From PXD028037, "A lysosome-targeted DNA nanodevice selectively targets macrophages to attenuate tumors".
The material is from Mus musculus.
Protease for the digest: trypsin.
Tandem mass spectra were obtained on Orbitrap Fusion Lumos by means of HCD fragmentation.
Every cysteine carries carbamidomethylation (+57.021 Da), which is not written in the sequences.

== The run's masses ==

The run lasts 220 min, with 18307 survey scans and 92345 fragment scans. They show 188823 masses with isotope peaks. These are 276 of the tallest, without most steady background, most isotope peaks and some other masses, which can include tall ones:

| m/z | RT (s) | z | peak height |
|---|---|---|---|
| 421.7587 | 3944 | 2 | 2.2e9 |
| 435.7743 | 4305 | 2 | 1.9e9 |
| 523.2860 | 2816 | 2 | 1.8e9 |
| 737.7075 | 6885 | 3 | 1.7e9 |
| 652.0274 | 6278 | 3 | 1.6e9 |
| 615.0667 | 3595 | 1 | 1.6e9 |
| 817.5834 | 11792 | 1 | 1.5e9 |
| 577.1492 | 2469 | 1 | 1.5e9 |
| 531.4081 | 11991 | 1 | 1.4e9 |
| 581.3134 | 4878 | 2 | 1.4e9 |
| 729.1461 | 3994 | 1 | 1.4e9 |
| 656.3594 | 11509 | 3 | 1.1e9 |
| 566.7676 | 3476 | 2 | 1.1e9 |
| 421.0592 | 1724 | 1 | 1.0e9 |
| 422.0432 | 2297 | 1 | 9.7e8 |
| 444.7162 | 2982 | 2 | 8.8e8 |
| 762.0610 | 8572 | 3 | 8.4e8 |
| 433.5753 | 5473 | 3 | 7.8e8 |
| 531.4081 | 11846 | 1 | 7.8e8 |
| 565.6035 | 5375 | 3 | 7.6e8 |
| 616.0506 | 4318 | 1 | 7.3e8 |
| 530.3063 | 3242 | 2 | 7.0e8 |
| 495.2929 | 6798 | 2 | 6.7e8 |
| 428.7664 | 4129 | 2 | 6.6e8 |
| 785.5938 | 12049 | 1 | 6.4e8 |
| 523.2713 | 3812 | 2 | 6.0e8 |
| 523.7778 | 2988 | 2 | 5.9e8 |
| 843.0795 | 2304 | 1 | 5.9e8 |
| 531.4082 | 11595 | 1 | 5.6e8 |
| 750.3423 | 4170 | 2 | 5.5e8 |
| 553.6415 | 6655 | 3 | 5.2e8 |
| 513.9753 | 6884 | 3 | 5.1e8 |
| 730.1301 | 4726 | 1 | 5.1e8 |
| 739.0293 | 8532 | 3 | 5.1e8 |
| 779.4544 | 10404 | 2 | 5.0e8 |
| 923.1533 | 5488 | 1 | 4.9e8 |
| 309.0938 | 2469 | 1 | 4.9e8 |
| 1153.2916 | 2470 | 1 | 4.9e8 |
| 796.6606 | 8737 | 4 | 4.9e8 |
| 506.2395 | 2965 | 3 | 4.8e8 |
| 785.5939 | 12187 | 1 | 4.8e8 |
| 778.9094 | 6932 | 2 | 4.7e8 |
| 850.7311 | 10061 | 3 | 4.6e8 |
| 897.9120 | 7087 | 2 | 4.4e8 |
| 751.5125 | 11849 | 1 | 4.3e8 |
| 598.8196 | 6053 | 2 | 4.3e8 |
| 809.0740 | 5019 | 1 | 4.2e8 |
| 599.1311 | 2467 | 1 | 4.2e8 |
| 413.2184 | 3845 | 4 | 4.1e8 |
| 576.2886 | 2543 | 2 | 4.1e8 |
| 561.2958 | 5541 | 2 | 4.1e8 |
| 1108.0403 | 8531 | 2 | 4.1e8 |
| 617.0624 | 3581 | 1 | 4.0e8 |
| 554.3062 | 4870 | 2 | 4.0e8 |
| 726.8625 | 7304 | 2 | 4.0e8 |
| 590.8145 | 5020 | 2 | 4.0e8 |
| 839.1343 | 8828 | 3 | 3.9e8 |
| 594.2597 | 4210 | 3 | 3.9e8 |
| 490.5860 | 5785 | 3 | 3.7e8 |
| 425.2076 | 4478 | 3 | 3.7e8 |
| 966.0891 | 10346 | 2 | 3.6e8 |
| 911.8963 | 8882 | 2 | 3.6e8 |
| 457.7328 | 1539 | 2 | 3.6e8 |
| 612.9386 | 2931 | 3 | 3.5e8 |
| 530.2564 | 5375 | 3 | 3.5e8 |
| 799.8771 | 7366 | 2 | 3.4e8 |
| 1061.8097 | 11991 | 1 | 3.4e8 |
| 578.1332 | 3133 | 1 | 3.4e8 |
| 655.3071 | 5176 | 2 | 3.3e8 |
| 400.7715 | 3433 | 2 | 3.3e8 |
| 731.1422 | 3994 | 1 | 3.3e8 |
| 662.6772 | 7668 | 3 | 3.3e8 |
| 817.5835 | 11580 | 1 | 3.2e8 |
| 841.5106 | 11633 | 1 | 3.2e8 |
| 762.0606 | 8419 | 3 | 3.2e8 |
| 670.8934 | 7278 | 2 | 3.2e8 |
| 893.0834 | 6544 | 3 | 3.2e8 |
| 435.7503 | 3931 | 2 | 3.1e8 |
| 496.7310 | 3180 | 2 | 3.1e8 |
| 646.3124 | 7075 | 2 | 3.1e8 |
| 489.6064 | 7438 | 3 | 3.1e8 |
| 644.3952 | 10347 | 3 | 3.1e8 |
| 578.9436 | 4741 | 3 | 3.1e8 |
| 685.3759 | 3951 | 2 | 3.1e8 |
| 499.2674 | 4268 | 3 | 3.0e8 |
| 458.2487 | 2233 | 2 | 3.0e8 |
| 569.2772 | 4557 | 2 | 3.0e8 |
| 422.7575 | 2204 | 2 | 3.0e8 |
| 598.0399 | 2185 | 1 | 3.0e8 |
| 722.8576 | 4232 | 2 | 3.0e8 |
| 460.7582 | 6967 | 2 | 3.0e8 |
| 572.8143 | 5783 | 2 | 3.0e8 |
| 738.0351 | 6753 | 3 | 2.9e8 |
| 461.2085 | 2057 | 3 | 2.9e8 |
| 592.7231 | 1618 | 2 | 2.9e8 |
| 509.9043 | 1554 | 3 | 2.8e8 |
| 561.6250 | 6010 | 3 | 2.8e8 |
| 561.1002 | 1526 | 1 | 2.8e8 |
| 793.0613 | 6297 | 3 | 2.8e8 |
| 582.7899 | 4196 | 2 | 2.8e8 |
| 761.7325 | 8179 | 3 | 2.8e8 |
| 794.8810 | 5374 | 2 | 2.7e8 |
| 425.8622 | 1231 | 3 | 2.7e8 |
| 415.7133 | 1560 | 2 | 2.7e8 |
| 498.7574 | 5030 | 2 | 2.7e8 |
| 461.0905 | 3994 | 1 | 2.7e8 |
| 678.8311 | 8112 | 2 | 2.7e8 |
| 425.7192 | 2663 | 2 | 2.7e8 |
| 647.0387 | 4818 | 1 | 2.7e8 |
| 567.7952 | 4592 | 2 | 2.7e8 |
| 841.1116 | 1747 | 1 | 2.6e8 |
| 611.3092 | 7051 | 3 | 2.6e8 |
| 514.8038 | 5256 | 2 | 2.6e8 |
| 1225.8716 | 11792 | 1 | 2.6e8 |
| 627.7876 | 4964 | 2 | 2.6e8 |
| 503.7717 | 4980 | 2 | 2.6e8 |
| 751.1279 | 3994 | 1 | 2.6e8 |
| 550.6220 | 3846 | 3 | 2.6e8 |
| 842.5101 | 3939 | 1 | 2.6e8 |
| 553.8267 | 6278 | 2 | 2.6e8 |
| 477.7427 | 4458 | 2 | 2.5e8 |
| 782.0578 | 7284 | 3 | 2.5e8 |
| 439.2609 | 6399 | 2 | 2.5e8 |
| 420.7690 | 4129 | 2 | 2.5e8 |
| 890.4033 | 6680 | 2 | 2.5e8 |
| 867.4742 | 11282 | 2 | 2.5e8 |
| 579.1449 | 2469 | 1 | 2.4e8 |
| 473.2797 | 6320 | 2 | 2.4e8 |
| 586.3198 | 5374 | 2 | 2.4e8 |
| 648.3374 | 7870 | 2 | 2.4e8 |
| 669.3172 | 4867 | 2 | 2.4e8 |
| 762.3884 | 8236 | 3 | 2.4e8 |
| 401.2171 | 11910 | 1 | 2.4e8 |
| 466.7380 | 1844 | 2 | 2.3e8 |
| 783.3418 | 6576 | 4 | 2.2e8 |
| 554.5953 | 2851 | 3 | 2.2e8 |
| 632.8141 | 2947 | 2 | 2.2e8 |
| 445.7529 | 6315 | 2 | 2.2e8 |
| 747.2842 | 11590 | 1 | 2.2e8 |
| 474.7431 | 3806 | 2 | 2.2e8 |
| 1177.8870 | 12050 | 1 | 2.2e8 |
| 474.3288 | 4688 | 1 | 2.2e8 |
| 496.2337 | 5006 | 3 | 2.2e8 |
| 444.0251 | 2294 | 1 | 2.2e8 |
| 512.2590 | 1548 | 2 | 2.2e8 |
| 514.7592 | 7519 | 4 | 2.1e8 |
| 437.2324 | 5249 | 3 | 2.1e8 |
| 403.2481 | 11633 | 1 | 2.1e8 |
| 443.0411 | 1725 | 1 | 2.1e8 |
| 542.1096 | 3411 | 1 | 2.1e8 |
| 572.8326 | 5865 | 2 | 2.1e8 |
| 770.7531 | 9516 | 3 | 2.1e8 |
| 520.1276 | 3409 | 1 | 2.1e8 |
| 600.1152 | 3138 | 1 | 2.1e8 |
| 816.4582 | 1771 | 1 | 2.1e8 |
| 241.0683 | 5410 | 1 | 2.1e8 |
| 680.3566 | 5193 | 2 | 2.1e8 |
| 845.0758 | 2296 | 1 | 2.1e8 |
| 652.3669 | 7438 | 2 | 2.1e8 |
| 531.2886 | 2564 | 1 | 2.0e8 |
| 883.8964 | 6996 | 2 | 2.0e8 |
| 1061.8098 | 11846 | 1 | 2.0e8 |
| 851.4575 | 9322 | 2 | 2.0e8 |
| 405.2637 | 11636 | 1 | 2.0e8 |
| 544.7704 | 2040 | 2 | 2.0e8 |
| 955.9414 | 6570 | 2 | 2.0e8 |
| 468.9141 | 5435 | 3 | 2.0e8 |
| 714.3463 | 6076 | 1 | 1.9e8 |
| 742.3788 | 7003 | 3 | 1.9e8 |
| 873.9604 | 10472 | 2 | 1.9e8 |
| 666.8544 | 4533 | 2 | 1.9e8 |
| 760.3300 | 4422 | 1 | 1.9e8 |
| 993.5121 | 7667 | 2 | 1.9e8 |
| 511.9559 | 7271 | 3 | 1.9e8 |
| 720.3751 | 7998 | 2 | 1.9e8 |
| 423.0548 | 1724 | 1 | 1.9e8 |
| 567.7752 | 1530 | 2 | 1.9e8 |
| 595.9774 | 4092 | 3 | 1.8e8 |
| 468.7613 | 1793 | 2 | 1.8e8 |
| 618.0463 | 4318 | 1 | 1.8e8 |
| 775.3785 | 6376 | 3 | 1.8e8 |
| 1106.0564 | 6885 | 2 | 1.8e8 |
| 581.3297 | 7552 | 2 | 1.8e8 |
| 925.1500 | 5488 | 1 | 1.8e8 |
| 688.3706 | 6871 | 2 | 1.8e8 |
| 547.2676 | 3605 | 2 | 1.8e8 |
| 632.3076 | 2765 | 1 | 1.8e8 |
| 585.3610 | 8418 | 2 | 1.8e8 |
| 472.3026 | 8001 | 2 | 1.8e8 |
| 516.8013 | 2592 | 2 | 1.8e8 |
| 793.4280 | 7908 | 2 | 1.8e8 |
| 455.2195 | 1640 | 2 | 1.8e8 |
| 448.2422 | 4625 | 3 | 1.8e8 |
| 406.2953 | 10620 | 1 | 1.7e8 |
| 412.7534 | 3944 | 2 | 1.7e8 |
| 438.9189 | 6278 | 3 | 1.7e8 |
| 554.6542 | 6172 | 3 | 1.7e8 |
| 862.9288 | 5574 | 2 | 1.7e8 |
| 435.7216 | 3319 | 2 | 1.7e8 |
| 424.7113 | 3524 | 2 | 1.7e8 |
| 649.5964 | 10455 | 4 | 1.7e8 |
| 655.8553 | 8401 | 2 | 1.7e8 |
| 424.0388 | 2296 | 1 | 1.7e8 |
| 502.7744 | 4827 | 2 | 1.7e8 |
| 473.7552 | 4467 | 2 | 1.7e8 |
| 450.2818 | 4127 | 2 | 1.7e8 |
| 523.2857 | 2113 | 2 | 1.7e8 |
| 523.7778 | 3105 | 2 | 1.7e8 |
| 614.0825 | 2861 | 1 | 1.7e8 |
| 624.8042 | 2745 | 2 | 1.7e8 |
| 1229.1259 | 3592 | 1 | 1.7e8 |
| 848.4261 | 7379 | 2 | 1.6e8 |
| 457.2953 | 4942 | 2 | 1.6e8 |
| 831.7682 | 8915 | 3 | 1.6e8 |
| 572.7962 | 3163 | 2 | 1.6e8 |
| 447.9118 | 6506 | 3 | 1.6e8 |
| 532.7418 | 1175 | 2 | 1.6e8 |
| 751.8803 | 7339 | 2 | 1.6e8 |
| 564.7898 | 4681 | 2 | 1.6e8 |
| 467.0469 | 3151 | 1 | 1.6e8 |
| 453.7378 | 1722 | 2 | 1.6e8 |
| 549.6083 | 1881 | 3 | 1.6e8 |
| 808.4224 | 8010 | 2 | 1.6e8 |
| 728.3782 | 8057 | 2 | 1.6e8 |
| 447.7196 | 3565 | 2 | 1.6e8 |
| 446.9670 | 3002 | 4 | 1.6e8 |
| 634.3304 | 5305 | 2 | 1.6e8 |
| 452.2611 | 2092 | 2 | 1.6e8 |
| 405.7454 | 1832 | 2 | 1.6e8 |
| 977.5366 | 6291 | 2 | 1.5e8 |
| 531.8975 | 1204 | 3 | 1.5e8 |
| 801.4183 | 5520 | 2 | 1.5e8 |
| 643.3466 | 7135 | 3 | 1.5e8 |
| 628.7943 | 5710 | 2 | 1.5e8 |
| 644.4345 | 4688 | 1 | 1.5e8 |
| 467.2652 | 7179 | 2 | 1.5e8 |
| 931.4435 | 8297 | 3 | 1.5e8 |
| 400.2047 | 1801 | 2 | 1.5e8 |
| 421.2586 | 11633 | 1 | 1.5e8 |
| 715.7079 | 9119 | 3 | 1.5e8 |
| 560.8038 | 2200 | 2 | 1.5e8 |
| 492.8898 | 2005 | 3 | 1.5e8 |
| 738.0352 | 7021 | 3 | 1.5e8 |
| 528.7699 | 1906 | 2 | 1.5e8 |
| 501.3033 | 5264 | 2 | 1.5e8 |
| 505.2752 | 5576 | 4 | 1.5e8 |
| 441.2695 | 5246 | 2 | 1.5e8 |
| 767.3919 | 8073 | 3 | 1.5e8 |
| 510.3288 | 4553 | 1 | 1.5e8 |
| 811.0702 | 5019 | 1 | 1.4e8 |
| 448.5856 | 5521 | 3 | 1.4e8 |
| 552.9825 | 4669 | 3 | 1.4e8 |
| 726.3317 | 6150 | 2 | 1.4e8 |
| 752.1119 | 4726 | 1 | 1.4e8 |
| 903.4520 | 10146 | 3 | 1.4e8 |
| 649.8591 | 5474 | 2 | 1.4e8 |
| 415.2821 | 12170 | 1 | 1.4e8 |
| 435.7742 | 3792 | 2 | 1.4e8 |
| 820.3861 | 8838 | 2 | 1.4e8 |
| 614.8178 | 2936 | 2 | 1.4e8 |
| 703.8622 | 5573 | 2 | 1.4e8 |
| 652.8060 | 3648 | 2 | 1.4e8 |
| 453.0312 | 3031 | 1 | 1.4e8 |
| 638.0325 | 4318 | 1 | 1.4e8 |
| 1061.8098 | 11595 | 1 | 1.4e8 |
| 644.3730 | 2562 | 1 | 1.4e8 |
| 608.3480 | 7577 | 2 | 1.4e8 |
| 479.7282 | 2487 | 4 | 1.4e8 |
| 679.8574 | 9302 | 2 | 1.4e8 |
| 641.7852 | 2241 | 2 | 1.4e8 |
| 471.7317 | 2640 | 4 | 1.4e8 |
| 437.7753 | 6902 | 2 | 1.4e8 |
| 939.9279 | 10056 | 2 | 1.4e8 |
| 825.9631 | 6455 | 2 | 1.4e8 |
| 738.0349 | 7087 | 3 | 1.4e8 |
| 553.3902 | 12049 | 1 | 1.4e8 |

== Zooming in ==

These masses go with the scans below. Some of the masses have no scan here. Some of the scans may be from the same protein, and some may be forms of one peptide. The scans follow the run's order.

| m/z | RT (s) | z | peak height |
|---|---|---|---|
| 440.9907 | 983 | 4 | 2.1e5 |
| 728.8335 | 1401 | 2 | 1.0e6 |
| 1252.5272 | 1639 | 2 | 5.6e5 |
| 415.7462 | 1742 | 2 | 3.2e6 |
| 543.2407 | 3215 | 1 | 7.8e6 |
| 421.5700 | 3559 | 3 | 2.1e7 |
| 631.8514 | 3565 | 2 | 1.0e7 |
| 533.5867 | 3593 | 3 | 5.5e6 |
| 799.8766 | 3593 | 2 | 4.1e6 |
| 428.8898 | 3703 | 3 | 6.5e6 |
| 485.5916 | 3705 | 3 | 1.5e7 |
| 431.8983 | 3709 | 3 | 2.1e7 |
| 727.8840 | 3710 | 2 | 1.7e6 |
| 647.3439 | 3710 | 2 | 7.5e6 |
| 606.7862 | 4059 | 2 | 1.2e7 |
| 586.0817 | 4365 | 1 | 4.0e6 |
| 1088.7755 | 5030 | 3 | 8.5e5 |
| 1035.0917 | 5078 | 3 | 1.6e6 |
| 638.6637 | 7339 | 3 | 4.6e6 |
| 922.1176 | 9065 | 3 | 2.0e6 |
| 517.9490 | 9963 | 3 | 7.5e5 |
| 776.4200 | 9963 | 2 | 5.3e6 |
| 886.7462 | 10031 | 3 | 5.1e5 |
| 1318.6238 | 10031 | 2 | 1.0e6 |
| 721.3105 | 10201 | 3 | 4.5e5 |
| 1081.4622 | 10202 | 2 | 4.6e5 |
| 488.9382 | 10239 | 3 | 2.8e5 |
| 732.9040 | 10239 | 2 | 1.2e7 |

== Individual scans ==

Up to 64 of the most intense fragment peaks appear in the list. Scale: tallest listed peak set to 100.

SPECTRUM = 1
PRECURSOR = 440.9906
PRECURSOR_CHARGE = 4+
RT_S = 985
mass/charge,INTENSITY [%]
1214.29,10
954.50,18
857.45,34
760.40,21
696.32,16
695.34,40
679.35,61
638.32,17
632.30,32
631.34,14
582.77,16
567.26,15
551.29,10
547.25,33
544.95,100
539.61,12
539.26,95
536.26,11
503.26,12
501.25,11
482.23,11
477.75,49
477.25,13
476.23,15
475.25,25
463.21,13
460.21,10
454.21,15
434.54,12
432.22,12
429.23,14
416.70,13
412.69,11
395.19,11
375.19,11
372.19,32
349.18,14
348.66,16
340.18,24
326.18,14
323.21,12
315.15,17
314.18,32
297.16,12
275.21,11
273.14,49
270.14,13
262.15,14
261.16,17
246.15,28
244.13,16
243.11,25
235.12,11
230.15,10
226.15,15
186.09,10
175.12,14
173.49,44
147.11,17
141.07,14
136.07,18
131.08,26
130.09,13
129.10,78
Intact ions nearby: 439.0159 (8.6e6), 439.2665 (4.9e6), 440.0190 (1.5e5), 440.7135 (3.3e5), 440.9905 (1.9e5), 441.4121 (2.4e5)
Marked peaks: y1 = 175.12, b2 = 226.15, y2 = 246.15, int PAQ = 297.16, int PPK = 323.21, y6-NH3++ = 372.19, y3 = 375.19, y7++ = 429.23, y8++ = 477.75, y4 = 503.26, y14+++ = 544.95, int PERPA = 551.29, y5 = 632.30, int PERPAQ = 679.35, y6 = 760.40, y7 = 857.45, y8 = 954.50
Proposed peptide: KPERPAQPPKEQEAR
P(correct): 99%

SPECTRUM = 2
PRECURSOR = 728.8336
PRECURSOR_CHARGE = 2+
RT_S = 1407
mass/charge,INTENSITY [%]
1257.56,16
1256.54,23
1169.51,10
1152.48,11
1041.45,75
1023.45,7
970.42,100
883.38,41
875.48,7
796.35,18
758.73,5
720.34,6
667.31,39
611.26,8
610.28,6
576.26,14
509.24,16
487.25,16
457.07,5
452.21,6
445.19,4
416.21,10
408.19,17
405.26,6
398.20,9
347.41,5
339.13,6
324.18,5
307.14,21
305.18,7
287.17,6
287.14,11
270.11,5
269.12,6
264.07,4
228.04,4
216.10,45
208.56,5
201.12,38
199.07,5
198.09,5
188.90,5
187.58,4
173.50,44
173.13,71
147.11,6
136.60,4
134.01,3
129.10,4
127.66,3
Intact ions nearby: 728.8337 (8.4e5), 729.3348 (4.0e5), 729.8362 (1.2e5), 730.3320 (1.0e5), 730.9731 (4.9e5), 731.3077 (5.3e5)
Marked peaks: y1-H2O = 129.10, y1 = 147.11, a2 = 173.13, int SQ-H2O = 198.09, b2 = 201.12, int SQ = 216.10, int SQA-H2O = 269.12, int SQA = 287.14, y2 = 307.14, b4-H2O = 398.20, y3 = 408.19, b4 = 416.21, b5 = 487.25, y4 = 509.24, y11-H2O++ = 576.26, y5 = 610.28, y6 = 667.31, y7 = 796.35, y8 = 883.38, y9 = 970.42, y10-H2O = 1023.45, y10 = 1041.45, y11-NH3 = 1152.48, y11 = 1169.51, y12 = 1256.54
Proposed peptide: SLSQASSEGTTTCK
P(correct): 99%

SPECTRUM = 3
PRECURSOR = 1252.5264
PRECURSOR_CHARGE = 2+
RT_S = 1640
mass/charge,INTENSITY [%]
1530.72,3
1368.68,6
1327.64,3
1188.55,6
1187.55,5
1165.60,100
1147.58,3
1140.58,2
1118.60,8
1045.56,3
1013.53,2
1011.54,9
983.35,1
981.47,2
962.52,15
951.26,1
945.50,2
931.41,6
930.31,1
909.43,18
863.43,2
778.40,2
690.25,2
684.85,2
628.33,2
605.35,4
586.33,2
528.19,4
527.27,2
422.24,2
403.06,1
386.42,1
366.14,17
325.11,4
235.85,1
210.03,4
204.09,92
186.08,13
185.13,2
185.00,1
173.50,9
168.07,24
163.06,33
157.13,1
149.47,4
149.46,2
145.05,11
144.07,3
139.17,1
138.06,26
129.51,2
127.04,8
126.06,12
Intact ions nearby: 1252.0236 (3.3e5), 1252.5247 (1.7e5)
Marked peaks: HexNAc fragment = 138.06, HexNAc fragment = 144.07, a2 = 157.13, HexNAc-2H2O = 168.07, b2 = 185.13, HexNAc-H2O = 186.08, HexNAc = 204.09, HexHexNAc = 366.14, b5 = 527.27, Hex2HexNAc = 528.19, b6 = 628.33, Y2++ = 684.85, y7 = 778.40, Y0 = 962.52, Y1 = 1165.60, Y2 = 1368.68, Y3 = 1530.72
Proposed peptide: AILDN(HexNAc2Hex7)TTSK as its M+1 isotope
P(correct): 90%

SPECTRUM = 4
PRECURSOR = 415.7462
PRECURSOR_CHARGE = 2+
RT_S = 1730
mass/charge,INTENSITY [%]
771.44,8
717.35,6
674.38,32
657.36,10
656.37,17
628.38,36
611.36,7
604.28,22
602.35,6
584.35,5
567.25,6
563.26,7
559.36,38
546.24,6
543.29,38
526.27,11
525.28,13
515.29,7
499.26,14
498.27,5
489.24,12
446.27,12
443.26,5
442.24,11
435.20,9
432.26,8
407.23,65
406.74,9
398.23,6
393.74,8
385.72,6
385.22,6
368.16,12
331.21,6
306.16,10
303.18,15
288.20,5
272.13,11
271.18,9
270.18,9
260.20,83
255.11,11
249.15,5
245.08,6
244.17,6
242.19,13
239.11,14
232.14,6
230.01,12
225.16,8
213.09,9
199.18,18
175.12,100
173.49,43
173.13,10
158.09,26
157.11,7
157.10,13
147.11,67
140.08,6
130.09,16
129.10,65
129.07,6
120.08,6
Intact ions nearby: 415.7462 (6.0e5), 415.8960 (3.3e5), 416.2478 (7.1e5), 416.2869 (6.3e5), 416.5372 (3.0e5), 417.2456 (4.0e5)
Marked peaks: y1-H2O = 157.11, y1-NH3 = 158.09, y1 = 175.12, b2-NH3 = 255.11, y2-NH3 = 271.18, b2 = 272.13, y2 = 288.20, b3 = 385.22, precursor-H2O++ = 406.74, precursor-NH3++ = 407.23, b4 = 442.24, y4 = 446.27, a5 = 515.29, b5-H2O = 525.28, b5-NH3 = 526.27, b5 = 543.29, y5 = 559.36, a6 = 628.38, b6 = 656.37, y6-NH3 = 657.36, y6 = 674.38
Proposed peptide: RDLGTLR
P(correct): 99%
Further peaks fit a co-eluting peptide: THEAQIQEMR/3 at m/z 414.87, with b2 = 239.11, y2 = 306.16, b3 = 368.16, y3 = 435.20, y4 = 563.26, b5 = 567.25

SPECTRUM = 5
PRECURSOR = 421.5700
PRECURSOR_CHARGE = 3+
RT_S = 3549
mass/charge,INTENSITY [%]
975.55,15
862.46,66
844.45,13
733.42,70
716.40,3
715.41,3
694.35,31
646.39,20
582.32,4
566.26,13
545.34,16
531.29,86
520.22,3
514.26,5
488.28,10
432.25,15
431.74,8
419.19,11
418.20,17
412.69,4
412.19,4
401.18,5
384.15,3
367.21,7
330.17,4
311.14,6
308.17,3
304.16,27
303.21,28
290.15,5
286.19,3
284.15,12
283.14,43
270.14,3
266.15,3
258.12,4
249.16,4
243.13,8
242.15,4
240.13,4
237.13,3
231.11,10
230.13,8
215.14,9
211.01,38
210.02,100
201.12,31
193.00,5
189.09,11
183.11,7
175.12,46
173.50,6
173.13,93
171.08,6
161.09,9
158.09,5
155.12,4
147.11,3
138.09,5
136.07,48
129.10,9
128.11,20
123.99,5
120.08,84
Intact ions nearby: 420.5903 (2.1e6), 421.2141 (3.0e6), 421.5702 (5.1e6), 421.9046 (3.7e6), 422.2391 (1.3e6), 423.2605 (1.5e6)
Marked peaks: y1-NH3 = 158.09, int TS-CO = 161.09, int TS-H2O = 171.08, a2 = 173.13, y1 = 175.12, b2-H2O = 183.11, int TS = 189.09, b2 = 201.12, int TL = 215.14, int LE = 243.13, b3-H2O = 270.14, y2-NH3 = 286.19, y2 = 303.21, int SLE = 330.17, y6++ = 367.21, y7++ = 431.74, y3 = 432.25, y8++ = 488.28, y4 = 545.34, y10++ = 582.32, y5 = 646.39, y6-H2O = 715.41, y6-NH3 = 716.40, y6 = 733.42, y7-H2O = 844.45, y7 = 862.46, y8 = 975.55
Proposed peptide: VTSLESTLEKR
P(correct): 99%

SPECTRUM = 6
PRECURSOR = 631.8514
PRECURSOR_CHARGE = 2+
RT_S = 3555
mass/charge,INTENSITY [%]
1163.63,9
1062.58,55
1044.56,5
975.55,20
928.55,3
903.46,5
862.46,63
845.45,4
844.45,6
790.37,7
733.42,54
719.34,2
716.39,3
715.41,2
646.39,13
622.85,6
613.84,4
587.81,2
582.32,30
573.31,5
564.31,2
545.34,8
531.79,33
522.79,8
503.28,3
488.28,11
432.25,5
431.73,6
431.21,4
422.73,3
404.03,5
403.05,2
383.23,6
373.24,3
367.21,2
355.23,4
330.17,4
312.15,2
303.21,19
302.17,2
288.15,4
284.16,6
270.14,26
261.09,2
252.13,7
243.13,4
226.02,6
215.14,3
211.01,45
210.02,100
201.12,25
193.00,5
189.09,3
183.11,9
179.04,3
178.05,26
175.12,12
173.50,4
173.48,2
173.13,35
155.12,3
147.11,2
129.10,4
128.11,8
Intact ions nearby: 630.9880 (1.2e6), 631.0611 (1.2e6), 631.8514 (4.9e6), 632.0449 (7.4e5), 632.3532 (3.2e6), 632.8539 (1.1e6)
The same neutral mass as scan 5, at another charge and at about the same time. Recurring here: scan 5's y5, y6, y6++, y7, y7++, y8, y8++ and y10++.
Marked peaks: a2 = 173.13, y1 = 175.12, b2-H2O = 183.11, int TS = 189.09, b2 = 201.12, int TL = 215.14, int LE = 243.13, b3-H2O = 270.14, int TSL-H2O = 284.16, b3 = 288.15, int TSL = 302.17, y2 = 303.21, int SLE-H2O = 312.15, int SLE = 330.17, y6++ = 367.21, b4-H2O = 383.23, y7-H2O++ = 422.73, int TSLE = 431.21, y7++ = 431.73, y3 = 432.25, y8++ = 488.28, y9-H2O++ = 522.79, y9++ = 531.79, y4 = 545.34, y10-H2O++ = 573.31, y10++ = 582.32, precursor-H2O++ = 622.85, y5 = 646.39, y6-H2O = 715.41, y6-NH3 = 716.39, y6 = 733.42, y7-H2O = 844.45, y7 = 862.46, y8 = 975.55, y9-H2O = 1044.56, y9 = 1062.58, y10 = 1163.63
Proposed peptide: VTSLESTLEKR
P(correct): 99%

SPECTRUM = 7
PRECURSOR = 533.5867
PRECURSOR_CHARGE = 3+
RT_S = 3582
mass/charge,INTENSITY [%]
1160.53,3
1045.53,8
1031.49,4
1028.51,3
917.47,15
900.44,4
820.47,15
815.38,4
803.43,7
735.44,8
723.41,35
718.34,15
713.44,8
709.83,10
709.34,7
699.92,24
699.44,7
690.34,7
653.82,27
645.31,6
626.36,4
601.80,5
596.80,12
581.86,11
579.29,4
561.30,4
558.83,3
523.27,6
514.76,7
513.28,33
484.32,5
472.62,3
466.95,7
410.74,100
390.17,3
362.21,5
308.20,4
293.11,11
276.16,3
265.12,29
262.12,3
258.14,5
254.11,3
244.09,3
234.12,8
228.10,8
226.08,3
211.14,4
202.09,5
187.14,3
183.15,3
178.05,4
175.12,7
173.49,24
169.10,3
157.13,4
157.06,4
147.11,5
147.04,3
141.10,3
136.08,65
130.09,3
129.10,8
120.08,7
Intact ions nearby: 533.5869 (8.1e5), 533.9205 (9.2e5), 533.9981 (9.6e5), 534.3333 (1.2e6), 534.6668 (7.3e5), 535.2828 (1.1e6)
Marked peaks: F immonium = 120.08, y1-H2O = 129.10, y1-NH3 = 130.09, Y immonium = 136.08, y1 = 147.11, int EN-H2O = 226.08, int NF-CO = 234.12, int EN = 244.09, y2-H2O = 258.14, int NF = 262.12, a2 = 265.12, y2 = 276.16, b2 = 293.11, int NFQ = 390.17, int NLER = 513.28, y8-NH3++ = 514.76, y8++ = 523.27, y4 = 561.30, y9++ = 596.80, y10-NH3++ = 645.31, y10++ = 653.82, y5 = 690.34, y11-H2O++ = 709.34, y11-NH3++ = 709.83, y11++ = 718.34, y6 = 803.43, y7-NH3 = 900.44, y7 = 917.47, y8-NH3 = 1028.51, y8 = 1045.53
Proposed peptide: YENFQNLEREEK
P(correct): 99%

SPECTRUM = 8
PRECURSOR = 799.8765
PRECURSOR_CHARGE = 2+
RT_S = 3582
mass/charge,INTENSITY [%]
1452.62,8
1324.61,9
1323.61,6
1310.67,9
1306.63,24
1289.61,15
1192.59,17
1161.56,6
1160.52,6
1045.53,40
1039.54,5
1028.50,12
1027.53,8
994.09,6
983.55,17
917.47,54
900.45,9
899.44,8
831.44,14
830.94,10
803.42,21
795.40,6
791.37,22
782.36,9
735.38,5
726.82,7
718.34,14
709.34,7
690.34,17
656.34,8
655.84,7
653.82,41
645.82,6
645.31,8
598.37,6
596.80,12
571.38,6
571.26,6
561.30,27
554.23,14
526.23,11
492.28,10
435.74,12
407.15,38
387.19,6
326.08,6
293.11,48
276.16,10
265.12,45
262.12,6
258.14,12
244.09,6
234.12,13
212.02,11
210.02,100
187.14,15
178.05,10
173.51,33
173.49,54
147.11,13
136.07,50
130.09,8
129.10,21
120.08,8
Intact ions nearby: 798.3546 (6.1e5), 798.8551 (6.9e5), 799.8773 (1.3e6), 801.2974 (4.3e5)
The same neutral mass as scan 7, at another charge and at about the same time. The peaks in common include scan 7's y4, y5, y6, y7, y8, y9++, y10++ and y11++.
Marked peaks: F immonium = 120.08, y1-H2O = 129.10, y1-NH3 = 130.09, Y immonium = 136.07, y1 = 147.11, int NF-CO = 234.12, int EN = 244.09, y2-H2O = 258.14, int NF = 262.12, a2 = 265.12, y2 = 276.16, b2 = 293.11, y3-H2O = 387.19, b3 = 407.15, a4 = 526.23, b4 = 554.23, y4 = 561.30, y9++ = 596.80, y10-NH3++ = 645.31, y10++ = 653.82, y5 = 690.34, y11-H2O++ = 709.34, y11++ = 718.34, b11++ = 726.82, precursor-NH3++ = 791.37, y6 = 803.42, y7-H2O = 899.44, y7-NH3 = 900.45, y7 = 917.47, y8-H2O = 1027.53, y8-NH3 = 1028.50, y8 = 1045.53, y9 = 1192.59, y10-NH3 = 1289.61, y10 = 1306.63, b10 = 1323.61, b10 M+1 = 1324.61, b11 = 1452.62
Proposed peptide: YENFQNLEREEK
P(correct): 99%

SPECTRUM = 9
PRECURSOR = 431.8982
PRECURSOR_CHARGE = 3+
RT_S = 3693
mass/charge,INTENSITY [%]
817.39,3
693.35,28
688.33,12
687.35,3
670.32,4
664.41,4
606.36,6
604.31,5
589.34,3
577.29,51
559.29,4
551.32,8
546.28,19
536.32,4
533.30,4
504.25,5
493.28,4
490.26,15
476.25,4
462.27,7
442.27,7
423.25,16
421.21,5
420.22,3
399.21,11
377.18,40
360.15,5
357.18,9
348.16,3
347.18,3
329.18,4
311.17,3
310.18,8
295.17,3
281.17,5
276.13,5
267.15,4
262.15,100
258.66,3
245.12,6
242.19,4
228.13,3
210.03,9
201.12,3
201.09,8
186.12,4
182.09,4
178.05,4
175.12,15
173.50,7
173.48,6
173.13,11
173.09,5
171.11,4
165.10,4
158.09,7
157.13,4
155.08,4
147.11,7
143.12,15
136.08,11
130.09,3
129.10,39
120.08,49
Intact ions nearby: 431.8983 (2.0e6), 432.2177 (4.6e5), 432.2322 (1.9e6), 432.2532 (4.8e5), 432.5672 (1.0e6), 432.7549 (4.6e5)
Marked peaks: F immonium = 120.08, y1-NH3 = 158.09, int AE-CO = 173.09, int SL-CO = 173.13, y1 = 175.12, int AE = 201.09, int SL = 201.12, b2 = 242.19, y2-NH3 = 245.12, y2 = 262.15, int FQ = 276.13, b5++ = 295.17, int KAE-H2O = 311.17, int KAE = 329.18, int AEF = 348.16, y3-NH3 = 360.15, y3 = 377.18, b4 = 442.27, int KAEF = 476.25, y4 = 490.26, y5-H2O = 559.29, y5 = 577.29, b5 = 589.34, y6-H2O = 687.35, y6-NH3 = 688.33
Proposed peptide: IKAEFQSLDSR
P(correct): 99%

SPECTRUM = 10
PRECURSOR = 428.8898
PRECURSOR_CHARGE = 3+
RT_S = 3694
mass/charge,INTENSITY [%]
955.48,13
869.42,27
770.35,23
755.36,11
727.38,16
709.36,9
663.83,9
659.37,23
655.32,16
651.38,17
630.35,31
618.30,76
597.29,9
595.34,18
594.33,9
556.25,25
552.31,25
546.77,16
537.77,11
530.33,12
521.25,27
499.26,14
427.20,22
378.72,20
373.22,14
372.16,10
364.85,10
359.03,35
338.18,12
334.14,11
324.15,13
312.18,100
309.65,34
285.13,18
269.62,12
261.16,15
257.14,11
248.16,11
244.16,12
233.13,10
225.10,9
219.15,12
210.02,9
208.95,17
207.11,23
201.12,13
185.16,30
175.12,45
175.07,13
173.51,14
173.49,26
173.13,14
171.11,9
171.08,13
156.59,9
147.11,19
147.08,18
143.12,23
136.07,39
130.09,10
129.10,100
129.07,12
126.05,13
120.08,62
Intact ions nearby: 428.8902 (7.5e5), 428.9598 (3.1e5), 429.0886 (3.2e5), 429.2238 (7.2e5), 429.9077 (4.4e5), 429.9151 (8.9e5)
Marked peaks: a2 = 147.08, y2++ = 156.59, b2 = 175.07, y1 = 175.12, y4-H2O++ = 269.62, y2 = 312.18, y3 = 427.20, y8++ = 499.26, b10-H2O++ = 546.77, y4 = 556.25, b6 = 630.35, y5 = 655.32, y6 = 770.35, y7 = 869.42, b9-H2O = 955.48
Proposed peptide: SSLKVDVEDHR
P(correct): 99%

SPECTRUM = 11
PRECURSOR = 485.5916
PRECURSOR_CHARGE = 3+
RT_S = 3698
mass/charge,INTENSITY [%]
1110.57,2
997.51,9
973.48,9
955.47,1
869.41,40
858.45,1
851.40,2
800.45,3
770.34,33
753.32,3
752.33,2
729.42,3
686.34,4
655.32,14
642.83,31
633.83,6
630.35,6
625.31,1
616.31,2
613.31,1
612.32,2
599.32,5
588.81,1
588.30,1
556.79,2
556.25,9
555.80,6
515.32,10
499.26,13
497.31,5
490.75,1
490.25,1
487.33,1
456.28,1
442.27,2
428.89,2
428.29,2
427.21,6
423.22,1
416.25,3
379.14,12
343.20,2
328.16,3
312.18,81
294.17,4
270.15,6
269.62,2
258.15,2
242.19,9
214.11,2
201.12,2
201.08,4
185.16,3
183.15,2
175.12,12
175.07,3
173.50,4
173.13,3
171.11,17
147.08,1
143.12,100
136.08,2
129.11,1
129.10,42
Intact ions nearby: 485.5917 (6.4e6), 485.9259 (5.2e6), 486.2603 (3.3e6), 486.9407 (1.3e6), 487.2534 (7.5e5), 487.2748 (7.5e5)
Against scan 10, the neutral mass is about 170.11 Da heavier. The two peak together, so the shorter may have broken off the longer in the ion source. Recurring here: scan 10's y1, y2, y3, y4, y5, y6, y7 and y8++. Shifted by that mass: that scan's b6 to 800.45 (b8 here).
Marked peaks: R immonium = 129.11, a2 = 143.12, int SS-CO = 147.08, b2 = 171.11, int IS-CO = 173.13, int SS = 175.07, y1 = 175.12, int IS = 201.12, y3++ = 214.11, int LK = 242.19, b3 = 258.15, y4-H2O++ = 269.62, y2-H2O = 294.17, y2 = 312.18, y5++ = 328.16, int KVD = 343.20, int SSLK = 416.25, y3 = 427.21, int SLKV = 428.29, y11+++ = 428.89, int KVDV = 442.27, int LKVD = 456.28, y8-H2O++ = 490.25, y8-H2O++ M+1 = 490.75, y8++ = 499.26, y9++ = 555.80, y4 = 556.25, y10++ = 599.32, y11-H2O++ = 633.83, y11++ = 642.83, y5 = 655.32, y6-H2O = 752.33, y6-NH3 = 753.32, y6 = 770.34, b8 = 800.45, y7-H2O = 851.40, y7 = 869.41, y8 = 997.51
Proposed peptide: GISSLKVDVEDHR
P(correct): 99%

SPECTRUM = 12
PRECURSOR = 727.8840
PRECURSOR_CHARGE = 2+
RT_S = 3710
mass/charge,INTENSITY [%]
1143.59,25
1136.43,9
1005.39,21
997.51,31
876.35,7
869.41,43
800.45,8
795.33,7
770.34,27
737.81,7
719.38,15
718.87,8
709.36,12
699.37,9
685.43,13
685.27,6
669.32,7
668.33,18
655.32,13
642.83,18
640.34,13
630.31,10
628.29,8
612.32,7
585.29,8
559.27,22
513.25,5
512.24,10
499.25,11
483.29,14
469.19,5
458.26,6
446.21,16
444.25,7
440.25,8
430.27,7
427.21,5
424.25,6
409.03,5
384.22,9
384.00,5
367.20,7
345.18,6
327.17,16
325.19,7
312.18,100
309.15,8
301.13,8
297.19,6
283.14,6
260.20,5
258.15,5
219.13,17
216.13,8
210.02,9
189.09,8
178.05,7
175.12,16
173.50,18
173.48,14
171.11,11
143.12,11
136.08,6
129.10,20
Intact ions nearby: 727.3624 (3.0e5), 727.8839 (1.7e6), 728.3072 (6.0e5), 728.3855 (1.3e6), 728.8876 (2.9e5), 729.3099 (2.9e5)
The same neutral mass as scan 11, at another charge and at about the same time. Shared peaks include scan 11's y2, y3, y5, y6, y7, y8, y8++ and y11++.
Marked peaks: a2 = 143.12, b2 = 171.11, y1 = 175.12, b3 = 258.15, y2 = 312.18, b4-H2O = 327.17, b4 = 345.18, y3 = 427.21, a5 = 430.27, b5-H2O = 440.25, b5 = 458.26, y8++ = 499.25, y11++ = 642.83, y5 = 655.32, b7 = 685.43, y12++ = 699.37, precursor-H2O++ = 718.87, precursor-NH3++ = 719.38, y6 = 770.34, b8 = 800.45, y7 = 869.41, y8 = 997.51, b11 = 1143.59
Proposed peptide: GISSLKVDVEDHR
P(correct): 99%

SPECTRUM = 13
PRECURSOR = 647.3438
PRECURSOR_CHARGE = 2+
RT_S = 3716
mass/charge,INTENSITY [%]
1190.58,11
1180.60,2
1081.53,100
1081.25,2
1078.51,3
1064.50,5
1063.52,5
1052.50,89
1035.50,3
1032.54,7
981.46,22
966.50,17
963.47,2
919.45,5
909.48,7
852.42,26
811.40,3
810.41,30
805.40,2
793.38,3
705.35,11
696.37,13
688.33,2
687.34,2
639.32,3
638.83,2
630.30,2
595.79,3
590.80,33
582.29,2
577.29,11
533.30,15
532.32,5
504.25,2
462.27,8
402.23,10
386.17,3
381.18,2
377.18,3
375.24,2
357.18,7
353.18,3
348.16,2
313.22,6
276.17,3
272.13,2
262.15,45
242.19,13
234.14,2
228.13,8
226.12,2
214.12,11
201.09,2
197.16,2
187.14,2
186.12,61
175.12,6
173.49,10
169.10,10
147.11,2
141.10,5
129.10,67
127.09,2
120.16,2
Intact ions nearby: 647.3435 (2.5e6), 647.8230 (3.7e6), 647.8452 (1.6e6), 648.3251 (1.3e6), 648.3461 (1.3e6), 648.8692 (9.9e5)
Same neutral mass as scan 9, at another charge and at about the same time. The peaks in common include that scan's b2, y1, y2, y3 and y5.
Marked peaks: y1 = 175.12, b2 = 242.19, y2 = 262.15, b3 = 313.22, int AEF = 348.16, y6++ = 353.18, y3 = 377.18, y5 = 577.29, y10-NH3++ = 582.29, y10++ = 590.80, precursor-NH3++ = 638.83, y6-H2O = 687.34, y6-NH3 = 688.33, y6 = 705.35, y7 = 852.42, y8 = 981.46, b9 = 1032.54, y9 = 1052.50, y10 = 1180.60
Proposed peptide: IKAEFQSLDSR
P(correct): 99%

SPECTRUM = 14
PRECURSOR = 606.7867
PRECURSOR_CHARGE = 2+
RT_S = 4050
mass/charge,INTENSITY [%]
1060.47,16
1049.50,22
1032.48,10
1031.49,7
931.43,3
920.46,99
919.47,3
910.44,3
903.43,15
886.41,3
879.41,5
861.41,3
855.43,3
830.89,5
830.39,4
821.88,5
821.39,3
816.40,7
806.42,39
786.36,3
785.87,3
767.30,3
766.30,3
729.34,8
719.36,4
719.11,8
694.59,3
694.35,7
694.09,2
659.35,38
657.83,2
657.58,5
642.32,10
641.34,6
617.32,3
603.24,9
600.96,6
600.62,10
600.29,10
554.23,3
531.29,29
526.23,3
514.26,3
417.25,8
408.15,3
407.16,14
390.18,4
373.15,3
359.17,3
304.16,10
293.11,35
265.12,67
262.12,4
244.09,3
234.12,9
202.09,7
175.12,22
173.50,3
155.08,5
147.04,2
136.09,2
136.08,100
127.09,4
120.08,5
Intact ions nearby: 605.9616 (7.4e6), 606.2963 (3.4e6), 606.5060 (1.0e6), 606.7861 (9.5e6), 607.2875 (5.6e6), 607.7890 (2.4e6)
Against scan 7, the neutral mass is about 386.18 Da lighter. The peaks in common include scan 7's b2. Shifted by that mass: that scan's y4 to 175.12 (y1 here), y5 to 304.16 (y2 here), y6 to 417.25 (y3 here), y7 to 531.29 (y4 here), y8 to 659.35 (y5 here).
Marked peaks: F immonium = 120.08, Y immonium = 136.08, y1 = 175.12, int NF-CO = 234.12, int EN = 244.09, int NF = 262.12, a2 = 265.12, b2 = 293.11, y2 = 304.16, int NFQ = 390.18, b3 = 407.16, y3 = 417.25, y4-NH3 = 514.26, a4 = 526.23, y4 = 531.29, b4 = 554.23, y5-H2O = 641.34, y5-NH3 = 642.32, y5 = 659.35, y6 = 806.42, y7-NH3 = 903.43, y7 = 920.46, y8-H2O = 1031.49, y8-NH3 = 1032.48, y8 = 1049.50
Proposed peptide: YENFQNLER
P(correct): 99%

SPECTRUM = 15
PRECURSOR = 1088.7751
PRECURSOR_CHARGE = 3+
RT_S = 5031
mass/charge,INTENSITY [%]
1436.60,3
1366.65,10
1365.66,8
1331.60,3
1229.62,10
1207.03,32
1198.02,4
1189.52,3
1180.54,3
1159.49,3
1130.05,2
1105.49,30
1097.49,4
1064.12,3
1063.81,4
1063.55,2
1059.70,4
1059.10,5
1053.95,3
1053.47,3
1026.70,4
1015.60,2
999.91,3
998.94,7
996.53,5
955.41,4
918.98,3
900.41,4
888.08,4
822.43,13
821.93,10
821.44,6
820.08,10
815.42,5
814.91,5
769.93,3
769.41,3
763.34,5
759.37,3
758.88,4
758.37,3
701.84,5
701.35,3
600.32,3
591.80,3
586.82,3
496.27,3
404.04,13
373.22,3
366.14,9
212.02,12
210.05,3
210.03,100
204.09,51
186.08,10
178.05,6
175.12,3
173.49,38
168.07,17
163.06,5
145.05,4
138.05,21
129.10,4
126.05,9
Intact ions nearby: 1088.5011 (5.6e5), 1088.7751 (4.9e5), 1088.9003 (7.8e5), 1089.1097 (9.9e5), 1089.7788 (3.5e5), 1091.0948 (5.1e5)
Marked peaks: HexNAc fragment = 138.05, HexNAc-2H2O = 168.07, y1 = 175.12, HexNAc-H2O = 186.08, HexNAc = 204.09, HexHexNAc = 366.14, y6 = 763.34, y7 = 900.41, y15++ = 955.41, y16++ = 998.94, Y0++ = 1105.49, Y1++ = 1207.03, y11 = 1436.60
Proposed peptide: N(HexNAc2Hex4)VSGTWEFTCQHGELECR
P(correct): 90%

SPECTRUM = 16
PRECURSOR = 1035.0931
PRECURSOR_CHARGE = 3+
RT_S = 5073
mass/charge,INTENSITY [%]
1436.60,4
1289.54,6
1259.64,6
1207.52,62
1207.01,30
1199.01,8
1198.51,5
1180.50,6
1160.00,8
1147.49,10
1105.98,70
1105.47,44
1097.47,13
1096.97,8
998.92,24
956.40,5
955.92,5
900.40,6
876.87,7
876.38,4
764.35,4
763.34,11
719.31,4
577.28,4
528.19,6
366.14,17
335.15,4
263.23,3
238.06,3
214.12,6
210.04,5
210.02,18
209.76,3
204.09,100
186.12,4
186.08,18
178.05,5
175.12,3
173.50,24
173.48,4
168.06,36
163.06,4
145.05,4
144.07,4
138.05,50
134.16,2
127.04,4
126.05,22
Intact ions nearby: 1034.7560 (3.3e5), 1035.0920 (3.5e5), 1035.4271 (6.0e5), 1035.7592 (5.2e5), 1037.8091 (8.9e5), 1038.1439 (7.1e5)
Marked peaks: HexNAc fragment = 138.05, HexNAc fragment = 144.07, HexNAc-2H2O = 168.06, y1 = 175.12, HexNAc-H2O = 186.08, a2 = 186.12, HexNAc = 204.09, b2 = 214.12, y2 = 335.15, HexHexNAc = 366.14, Hex2HexNAc = 528.19, y4 = 577.28, y6 = 763.34, y7 = 900.40, y16++ = 998.92, Y0++ = 1105.47, Y0++ M+1 = 1105.98, Y1++ = 1207.01, Y1++ M+1 = 1207.52, y10 = 1289.54, y11 = 1436.60
Proposed peptide: N(HexNAc2Hex3)VSGTWEFTCQHGELECR as its M+1 isotope
P(correct): 90%

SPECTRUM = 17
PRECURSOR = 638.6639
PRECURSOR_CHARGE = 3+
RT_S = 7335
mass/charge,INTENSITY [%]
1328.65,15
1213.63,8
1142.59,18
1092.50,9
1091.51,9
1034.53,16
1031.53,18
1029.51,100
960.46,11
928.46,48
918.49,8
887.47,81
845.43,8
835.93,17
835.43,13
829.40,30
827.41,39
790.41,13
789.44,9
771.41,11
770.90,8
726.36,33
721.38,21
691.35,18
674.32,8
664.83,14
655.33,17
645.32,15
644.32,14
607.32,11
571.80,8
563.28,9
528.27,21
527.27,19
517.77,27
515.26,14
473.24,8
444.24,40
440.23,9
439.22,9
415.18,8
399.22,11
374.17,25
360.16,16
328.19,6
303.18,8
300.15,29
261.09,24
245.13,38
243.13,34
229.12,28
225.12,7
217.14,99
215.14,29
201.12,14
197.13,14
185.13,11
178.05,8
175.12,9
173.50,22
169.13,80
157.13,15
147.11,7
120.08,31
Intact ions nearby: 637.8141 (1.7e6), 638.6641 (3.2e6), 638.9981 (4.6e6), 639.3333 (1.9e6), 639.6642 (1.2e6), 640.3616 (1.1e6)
Marked peaks: int AI-CO = 157.13, y1 = 175.12, int AI = 185.13, int IT-H2O = 197.13, int EV-CO = 201.12, int IT = 215.14, a2 = 217.14, int EV = 229.12, b2 = 245.13, int ME = 261.09, int IDA = 300.15, y2 = 303.18, int VID = 328.19, int MEV = 360.16, b3 = 374.17, int VIDA = 399.22, y3 = 440.23, b4 = 473.24, y9++ = 515.26, y4 = 527.27, y10-NH3++ = 563.28, y10++ = 571.80, y11++ = 607.32, y5 = 655.33, y12++ = 664.83, y13++ = 721.38, y6 = 726.36, y14++ = 770.90, y14++ M+1 = 771.41, y7 = 827.41, y15++ = 835.43, y15++ M+1 = 835.93, y8 = 928.46, y9 = 1029.51, y10 = 1142.59, y11 = 1213.63, y12 = 1328.65
Proposed peptide: IMEVIDAITTTAQSHQR
P(correct): 99%

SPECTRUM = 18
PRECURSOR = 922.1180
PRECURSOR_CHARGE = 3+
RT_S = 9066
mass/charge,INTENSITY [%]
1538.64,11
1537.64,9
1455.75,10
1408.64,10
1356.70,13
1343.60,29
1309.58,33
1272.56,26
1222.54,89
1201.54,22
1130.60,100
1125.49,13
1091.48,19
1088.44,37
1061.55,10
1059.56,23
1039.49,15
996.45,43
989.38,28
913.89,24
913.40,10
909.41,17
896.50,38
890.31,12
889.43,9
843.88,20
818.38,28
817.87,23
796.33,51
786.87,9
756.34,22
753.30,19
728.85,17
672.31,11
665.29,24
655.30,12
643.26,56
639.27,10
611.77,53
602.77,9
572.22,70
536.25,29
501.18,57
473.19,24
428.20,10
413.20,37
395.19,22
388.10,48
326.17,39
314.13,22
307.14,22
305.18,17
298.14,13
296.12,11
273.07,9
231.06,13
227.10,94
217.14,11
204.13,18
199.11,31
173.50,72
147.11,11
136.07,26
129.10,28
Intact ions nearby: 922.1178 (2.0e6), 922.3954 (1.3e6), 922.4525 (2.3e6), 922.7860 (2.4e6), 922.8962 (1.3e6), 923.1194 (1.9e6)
Marked peaks: y1-H2O = 129.10, Y immonium = 136.07, y1 = 147.11, y2 = 204.13, int SPE-H2O = 296.12, int APE = 298.14, y3 = 305.18, int SPE = 314.13, int PEV = 326.17, int PEVS = 413.20, int LGPC = 428.20, y5 = 536.25, y11-H2O++ = 602.77, y11++ = 611.77, y6 = 665.29, y7 = 796.33, y15++ = 817.87, y15++ M+1 = 818.38, b8 = 896.50, y8 = 909.41, y9 = 996.45, y19-H2O++ = 1039.49, b9 = 1059.56, y10 = 1125.49, b10 = 1130.60, y11 = 1222.54, y12 = 1309.58, b12 = 1356.70, y13 = 1408.64, b13 = 1455.75
Proposed peptide: KLGPCLQVYAPEVSPESIMECATGK
P(correct): 99%

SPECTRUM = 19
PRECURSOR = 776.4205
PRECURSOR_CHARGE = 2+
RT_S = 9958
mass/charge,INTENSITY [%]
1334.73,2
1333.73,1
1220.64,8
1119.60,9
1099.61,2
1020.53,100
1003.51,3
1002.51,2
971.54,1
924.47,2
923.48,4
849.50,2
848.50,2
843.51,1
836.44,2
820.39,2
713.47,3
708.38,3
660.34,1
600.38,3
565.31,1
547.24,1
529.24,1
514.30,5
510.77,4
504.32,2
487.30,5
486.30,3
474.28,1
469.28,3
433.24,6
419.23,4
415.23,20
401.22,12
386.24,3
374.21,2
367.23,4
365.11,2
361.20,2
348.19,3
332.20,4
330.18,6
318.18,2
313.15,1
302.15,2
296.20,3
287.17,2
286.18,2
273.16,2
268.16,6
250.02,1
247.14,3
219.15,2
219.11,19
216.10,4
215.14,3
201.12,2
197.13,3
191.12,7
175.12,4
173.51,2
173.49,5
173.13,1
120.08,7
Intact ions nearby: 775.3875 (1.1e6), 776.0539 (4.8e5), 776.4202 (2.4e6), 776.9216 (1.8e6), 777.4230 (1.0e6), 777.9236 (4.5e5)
Marked peaks: F immonium = 120.08, int TV-CO = 173.13, y1 = 175.12, a2 = 191.12, int VP = 197.13, int TV = 201.12, int LT = 215.14, int SQ = 216.10, b2 = 219.11, int ALT-H2O = 268.16, int ALT = 286.18, int PSQ = 313.15, int SFL-H2O = 330.18, b3 = 332.20, int SFL = 348.19, y2 = 361.20, b4-H2O = 415.23, b4 = 433.24, y3 = 474.28, y8++ = 510.77, b5-H2O = 514.30, int PSQSFL = 660.34, y5 = 708.38, y6 = 836.44, y7 = 923.48, y8-H2O = 1002.51, y8-NH3 = 1003.51, y8 = 1020.53, y9 = 1119.60, y10 = 1220.64, y11 = 1333.73
Proposed peptide: FALTVPSQSFLWR
P(correct): 99%

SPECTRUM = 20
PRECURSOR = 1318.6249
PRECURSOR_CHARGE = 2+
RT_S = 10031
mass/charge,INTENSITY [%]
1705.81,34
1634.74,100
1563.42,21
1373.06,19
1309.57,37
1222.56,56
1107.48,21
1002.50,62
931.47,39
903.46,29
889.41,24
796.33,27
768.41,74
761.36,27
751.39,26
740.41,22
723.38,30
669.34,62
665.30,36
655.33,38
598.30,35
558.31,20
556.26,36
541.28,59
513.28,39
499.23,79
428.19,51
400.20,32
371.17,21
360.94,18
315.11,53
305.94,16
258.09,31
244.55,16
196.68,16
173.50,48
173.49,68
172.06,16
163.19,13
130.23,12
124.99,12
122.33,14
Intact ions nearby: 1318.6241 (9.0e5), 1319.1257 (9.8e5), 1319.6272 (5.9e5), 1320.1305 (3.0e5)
Compared with scan 18, this peptide measures about 128.10 Da lighter. Shared peaks include scan 18's y6, y7, y11 and y12. Shifted by that mass: that scan's b8 to 768.41 (b7 here), b9 to 931.47 (b8 here), b10 to 1002.50 (b9 here).
Marked peaks: int PC = 258.09, int GPC = 315.11, int PCL = 371.17, a4 = 400.20, b4 = 428.19, int PCLQ = 499.23, b5 = 541.28, int PCLQV = 598.30, y6 = 665.30, b6 = 669.34, a7 = 740.41, b7-NH3 = 751.39, int PCLQVY = 761.36, b7 = 768.41, y7 = 796.33, b8 = 931.47, b9 = 1002.50, y10-H2O = 1107.48, y11 = 1222.56, y12 = 1309.57, y15 = 1634.74, y16 = 1705.81
Proposed peptide: LGPCLQVYAPEVSPESIMECATGK
P(correct): 90%

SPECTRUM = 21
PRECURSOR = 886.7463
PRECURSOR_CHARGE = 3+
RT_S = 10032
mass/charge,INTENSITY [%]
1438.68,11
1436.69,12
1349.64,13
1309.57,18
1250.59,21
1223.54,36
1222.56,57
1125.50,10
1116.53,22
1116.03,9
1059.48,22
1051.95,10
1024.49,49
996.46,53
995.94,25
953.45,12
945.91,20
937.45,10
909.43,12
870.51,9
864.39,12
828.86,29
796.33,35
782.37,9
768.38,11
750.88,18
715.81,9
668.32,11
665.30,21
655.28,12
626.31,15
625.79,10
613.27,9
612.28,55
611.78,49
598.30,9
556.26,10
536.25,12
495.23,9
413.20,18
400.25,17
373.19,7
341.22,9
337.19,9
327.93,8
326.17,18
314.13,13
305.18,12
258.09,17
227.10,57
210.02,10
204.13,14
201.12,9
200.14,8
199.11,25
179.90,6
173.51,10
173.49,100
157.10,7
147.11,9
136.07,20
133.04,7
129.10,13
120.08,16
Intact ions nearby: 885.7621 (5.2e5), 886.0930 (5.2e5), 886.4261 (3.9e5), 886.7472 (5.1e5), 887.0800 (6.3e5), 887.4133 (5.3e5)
Relative to scan 20, this peptide measures about 21.98 Da heavier. Recurring here: scan 20's y6, y7, y11 and y12.
Marked peaks: y1-H2O = 129.10, C(cam) immonium = 133.04, Y immonium = 136.07, y1 = 147.11, y2 = 204.13, y3 = 305.18, int SPE = 314.13, int LQV = 341.22, int VSPE = 413.20, y5 = 536.25, y11++ = 611.78, y11++ M+1 = 612.28, y12++ = 655.28, y6 = 665.30, y7 = 796.33, y15++ = 828.86, y16++ = 864.39, y8 = 909.43, y17++ = 945.91, y9 = 996.46, y19++ = 1059.48, y20++ = 1116.03, y20++ M+1 = 1116.53, y10 = 1125.50, y11 = 1222.56, b11 = 1250.59, y12 = 1309.57, b12 = 1349.64, b13 = 1436.69
Proposed peptide: LGPCLQVYAPEVSPESIMECATGK, carrying a sodium ion in place of a proton (+21.982 Da) at an undetermined site
P(correct): 90%

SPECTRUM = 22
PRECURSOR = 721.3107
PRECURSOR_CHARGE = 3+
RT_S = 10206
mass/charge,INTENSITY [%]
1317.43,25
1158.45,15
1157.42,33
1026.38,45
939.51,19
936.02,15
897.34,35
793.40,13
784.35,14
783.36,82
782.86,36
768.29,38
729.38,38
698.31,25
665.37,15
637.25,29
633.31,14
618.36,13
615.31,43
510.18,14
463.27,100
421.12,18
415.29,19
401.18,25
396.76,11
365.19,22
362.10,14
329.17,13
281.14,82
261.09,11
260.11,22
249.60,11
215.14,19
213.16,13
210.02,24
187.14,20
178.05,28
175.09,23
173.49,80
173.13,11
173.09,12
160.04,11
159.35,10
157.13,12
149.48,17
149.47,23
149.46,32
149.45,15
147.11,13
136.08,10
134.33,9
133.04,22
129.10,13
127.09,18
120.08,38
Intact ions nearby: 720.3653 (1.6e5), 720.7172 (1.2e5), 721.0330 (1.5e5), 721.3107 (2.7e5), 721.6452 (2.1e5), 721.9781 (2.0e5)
Marked peaks: F immonium = 120.08, y1-H2O = 129.10, C(cam) immonium = 133.04, y1 = 147.11, a2 = 173.09, b4-H2O = 401.18, int CME = 421.12, b6-H2O = 615.31, b6 = 633.31, y5 = 637.25, y6 = 768.29, y7 = 897.34, y8 = 1026.38, y9 = 1157.42, y10 = 1317.43
Proposed peptide: EAAFLTIVCMEEMDDMEK
P(correct): 90%

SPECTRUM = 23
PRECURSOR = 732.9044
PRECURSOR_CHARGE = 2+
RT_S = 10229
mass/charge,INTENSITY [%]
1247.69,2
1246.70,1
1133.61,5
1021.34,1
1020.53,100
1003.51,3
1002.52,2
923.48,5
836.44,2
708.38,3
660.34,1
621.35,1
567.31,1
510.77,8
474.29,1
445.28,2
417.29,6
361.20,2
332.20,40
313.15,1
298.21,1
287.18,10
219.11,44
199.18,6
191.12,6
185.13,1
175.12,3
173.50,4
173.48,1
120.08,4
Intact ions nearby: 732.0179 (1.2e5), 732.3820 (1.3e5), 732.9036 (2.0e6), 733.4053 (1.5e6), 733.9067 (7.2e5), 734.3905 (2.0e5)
Marked peaks: F immonium = 120.08, y1 = 175.12, int AL = 185.13, a2 = 191.12, b2 = 219.11, int ALI = 298.21, int PSQ = 313.15, b3 = 332.20, y2 = 361.20, a4 = 417.29, b4 = 445.28, y3 = 474.29, y8++ = 510.77, y9++ = 567.31, y4 = 621.35, int PSQSFL = 660.34, y5 = 708.38, y6 = 836.44, y7 = 923.48, y8-H2O = 1002.52, y8 = 1020.53, y9 = 1133.61, y10 = 1246.70, y10 M+1 = 1247.69
Proposed peptide: FALIPSQSFLWR
P(correct): 99%

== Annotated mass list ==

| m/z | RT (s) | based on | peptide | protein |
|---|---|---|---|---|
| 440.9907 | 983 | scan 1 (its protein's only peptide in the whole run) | KPERPAQPPKEQEAR | Rfx5 (rests on one peptide) |
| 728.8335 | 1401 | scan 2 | SLSQASSEGTTTCK | Ifi30 |
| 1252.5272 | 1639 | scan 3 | AILDN(HexNAc2Hex7)TTSK as its M+1 isotope | Mgl2 |
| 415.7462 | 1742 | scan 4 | RDLGTLR | Mgl2 |
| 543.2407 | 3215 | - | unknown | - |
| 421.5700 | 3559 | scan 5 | VTSLESTLEKR | Mgl2 |
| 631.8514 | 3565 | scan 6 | VTSLESTLEKR | Mgl2 |
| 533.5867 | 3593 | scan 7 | YENFQNLEREEK | Mgl2 |
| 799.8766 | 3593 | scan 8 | YENFQNLEREEK | Mgl2 |
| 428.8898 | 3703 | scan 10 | SSLKVDVEDHR | Mgl2 |
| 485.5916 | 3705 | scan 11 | GISSLKVDVEDHR | Mgl2 |
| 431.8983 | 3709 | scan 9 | IKAEFQSLDSR | Mgl2 |
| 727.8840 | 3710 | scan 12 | GISSLKVDVEDHR | Mgl2 |
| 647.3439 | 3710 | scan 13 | IKAEFQSLDSR | Mgl2 |
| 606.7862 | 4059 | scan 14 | YENFQNLER | Mgl2 |
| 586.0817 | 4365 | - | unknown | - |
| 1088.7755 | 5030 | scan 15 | N(HexNAc2Hex4)VSGTWEFTCQHGELECR | Ifi30 |
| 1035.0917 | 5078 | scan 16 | N(HexNAc2Hex3)VSGTWEFTCQHGELECR as its M+1 isotope | Ifi30 |
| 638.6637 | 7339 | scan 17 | IMEVIDAITTTAQSHQR | Pfkl |
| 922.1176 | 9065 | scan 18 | KLGPCLQVYAPEVSPESIMECATGK | Ifi30 |
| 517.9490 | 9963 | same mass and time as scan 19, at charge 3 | FALTVPSQSFLWR | Mgl2 |
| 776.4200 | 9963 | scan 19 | FALTVPSQSFLWR | Mgl2 |
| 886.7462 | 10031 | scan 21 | LGPCLQVYAPEVSPESIMECATGK with a sodium ion in place of a proton (+21.982 Da) (unlocalised) | Ifi30 |
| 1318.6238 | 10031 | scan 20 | LGPCLQVYAPEVSPESIMECATGK | Ifi30 |
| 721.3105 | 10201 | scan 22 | EAAFLTIVCMEEMDDMEK | Ifi30 |
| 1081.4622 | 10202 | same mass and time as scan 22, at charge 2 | EAAFLTIVCMEEMDDMEK | Ifi30 |
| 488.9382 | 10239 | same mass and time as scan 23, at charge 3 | FALIPSQSFLWR | a variant or close relative of Mgl2 |
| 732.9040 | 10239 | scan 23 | FALIPSQSFLWR | a variant or close relative of Mgl2 |

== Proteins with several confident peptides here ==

- Scans 2, 15, 16, 18, 20, 21 and 22: 5 peptides of Gamma-interferon-inducible lysosomal thiol reductase (Ifi30, Q9ESY9). These scans cover residues 28-41, 105-122 and 137-179 of its 248 residues.
- Scans 3, 4, 5, 6, 7, 8, 9, 10, 11, 12, 13, 14, 19 and 23: 10 peptides of Macrophage galactose N-acetyl-galactosamine specific lectin 2 (Mgl2, A9XX86) or of its close relatives.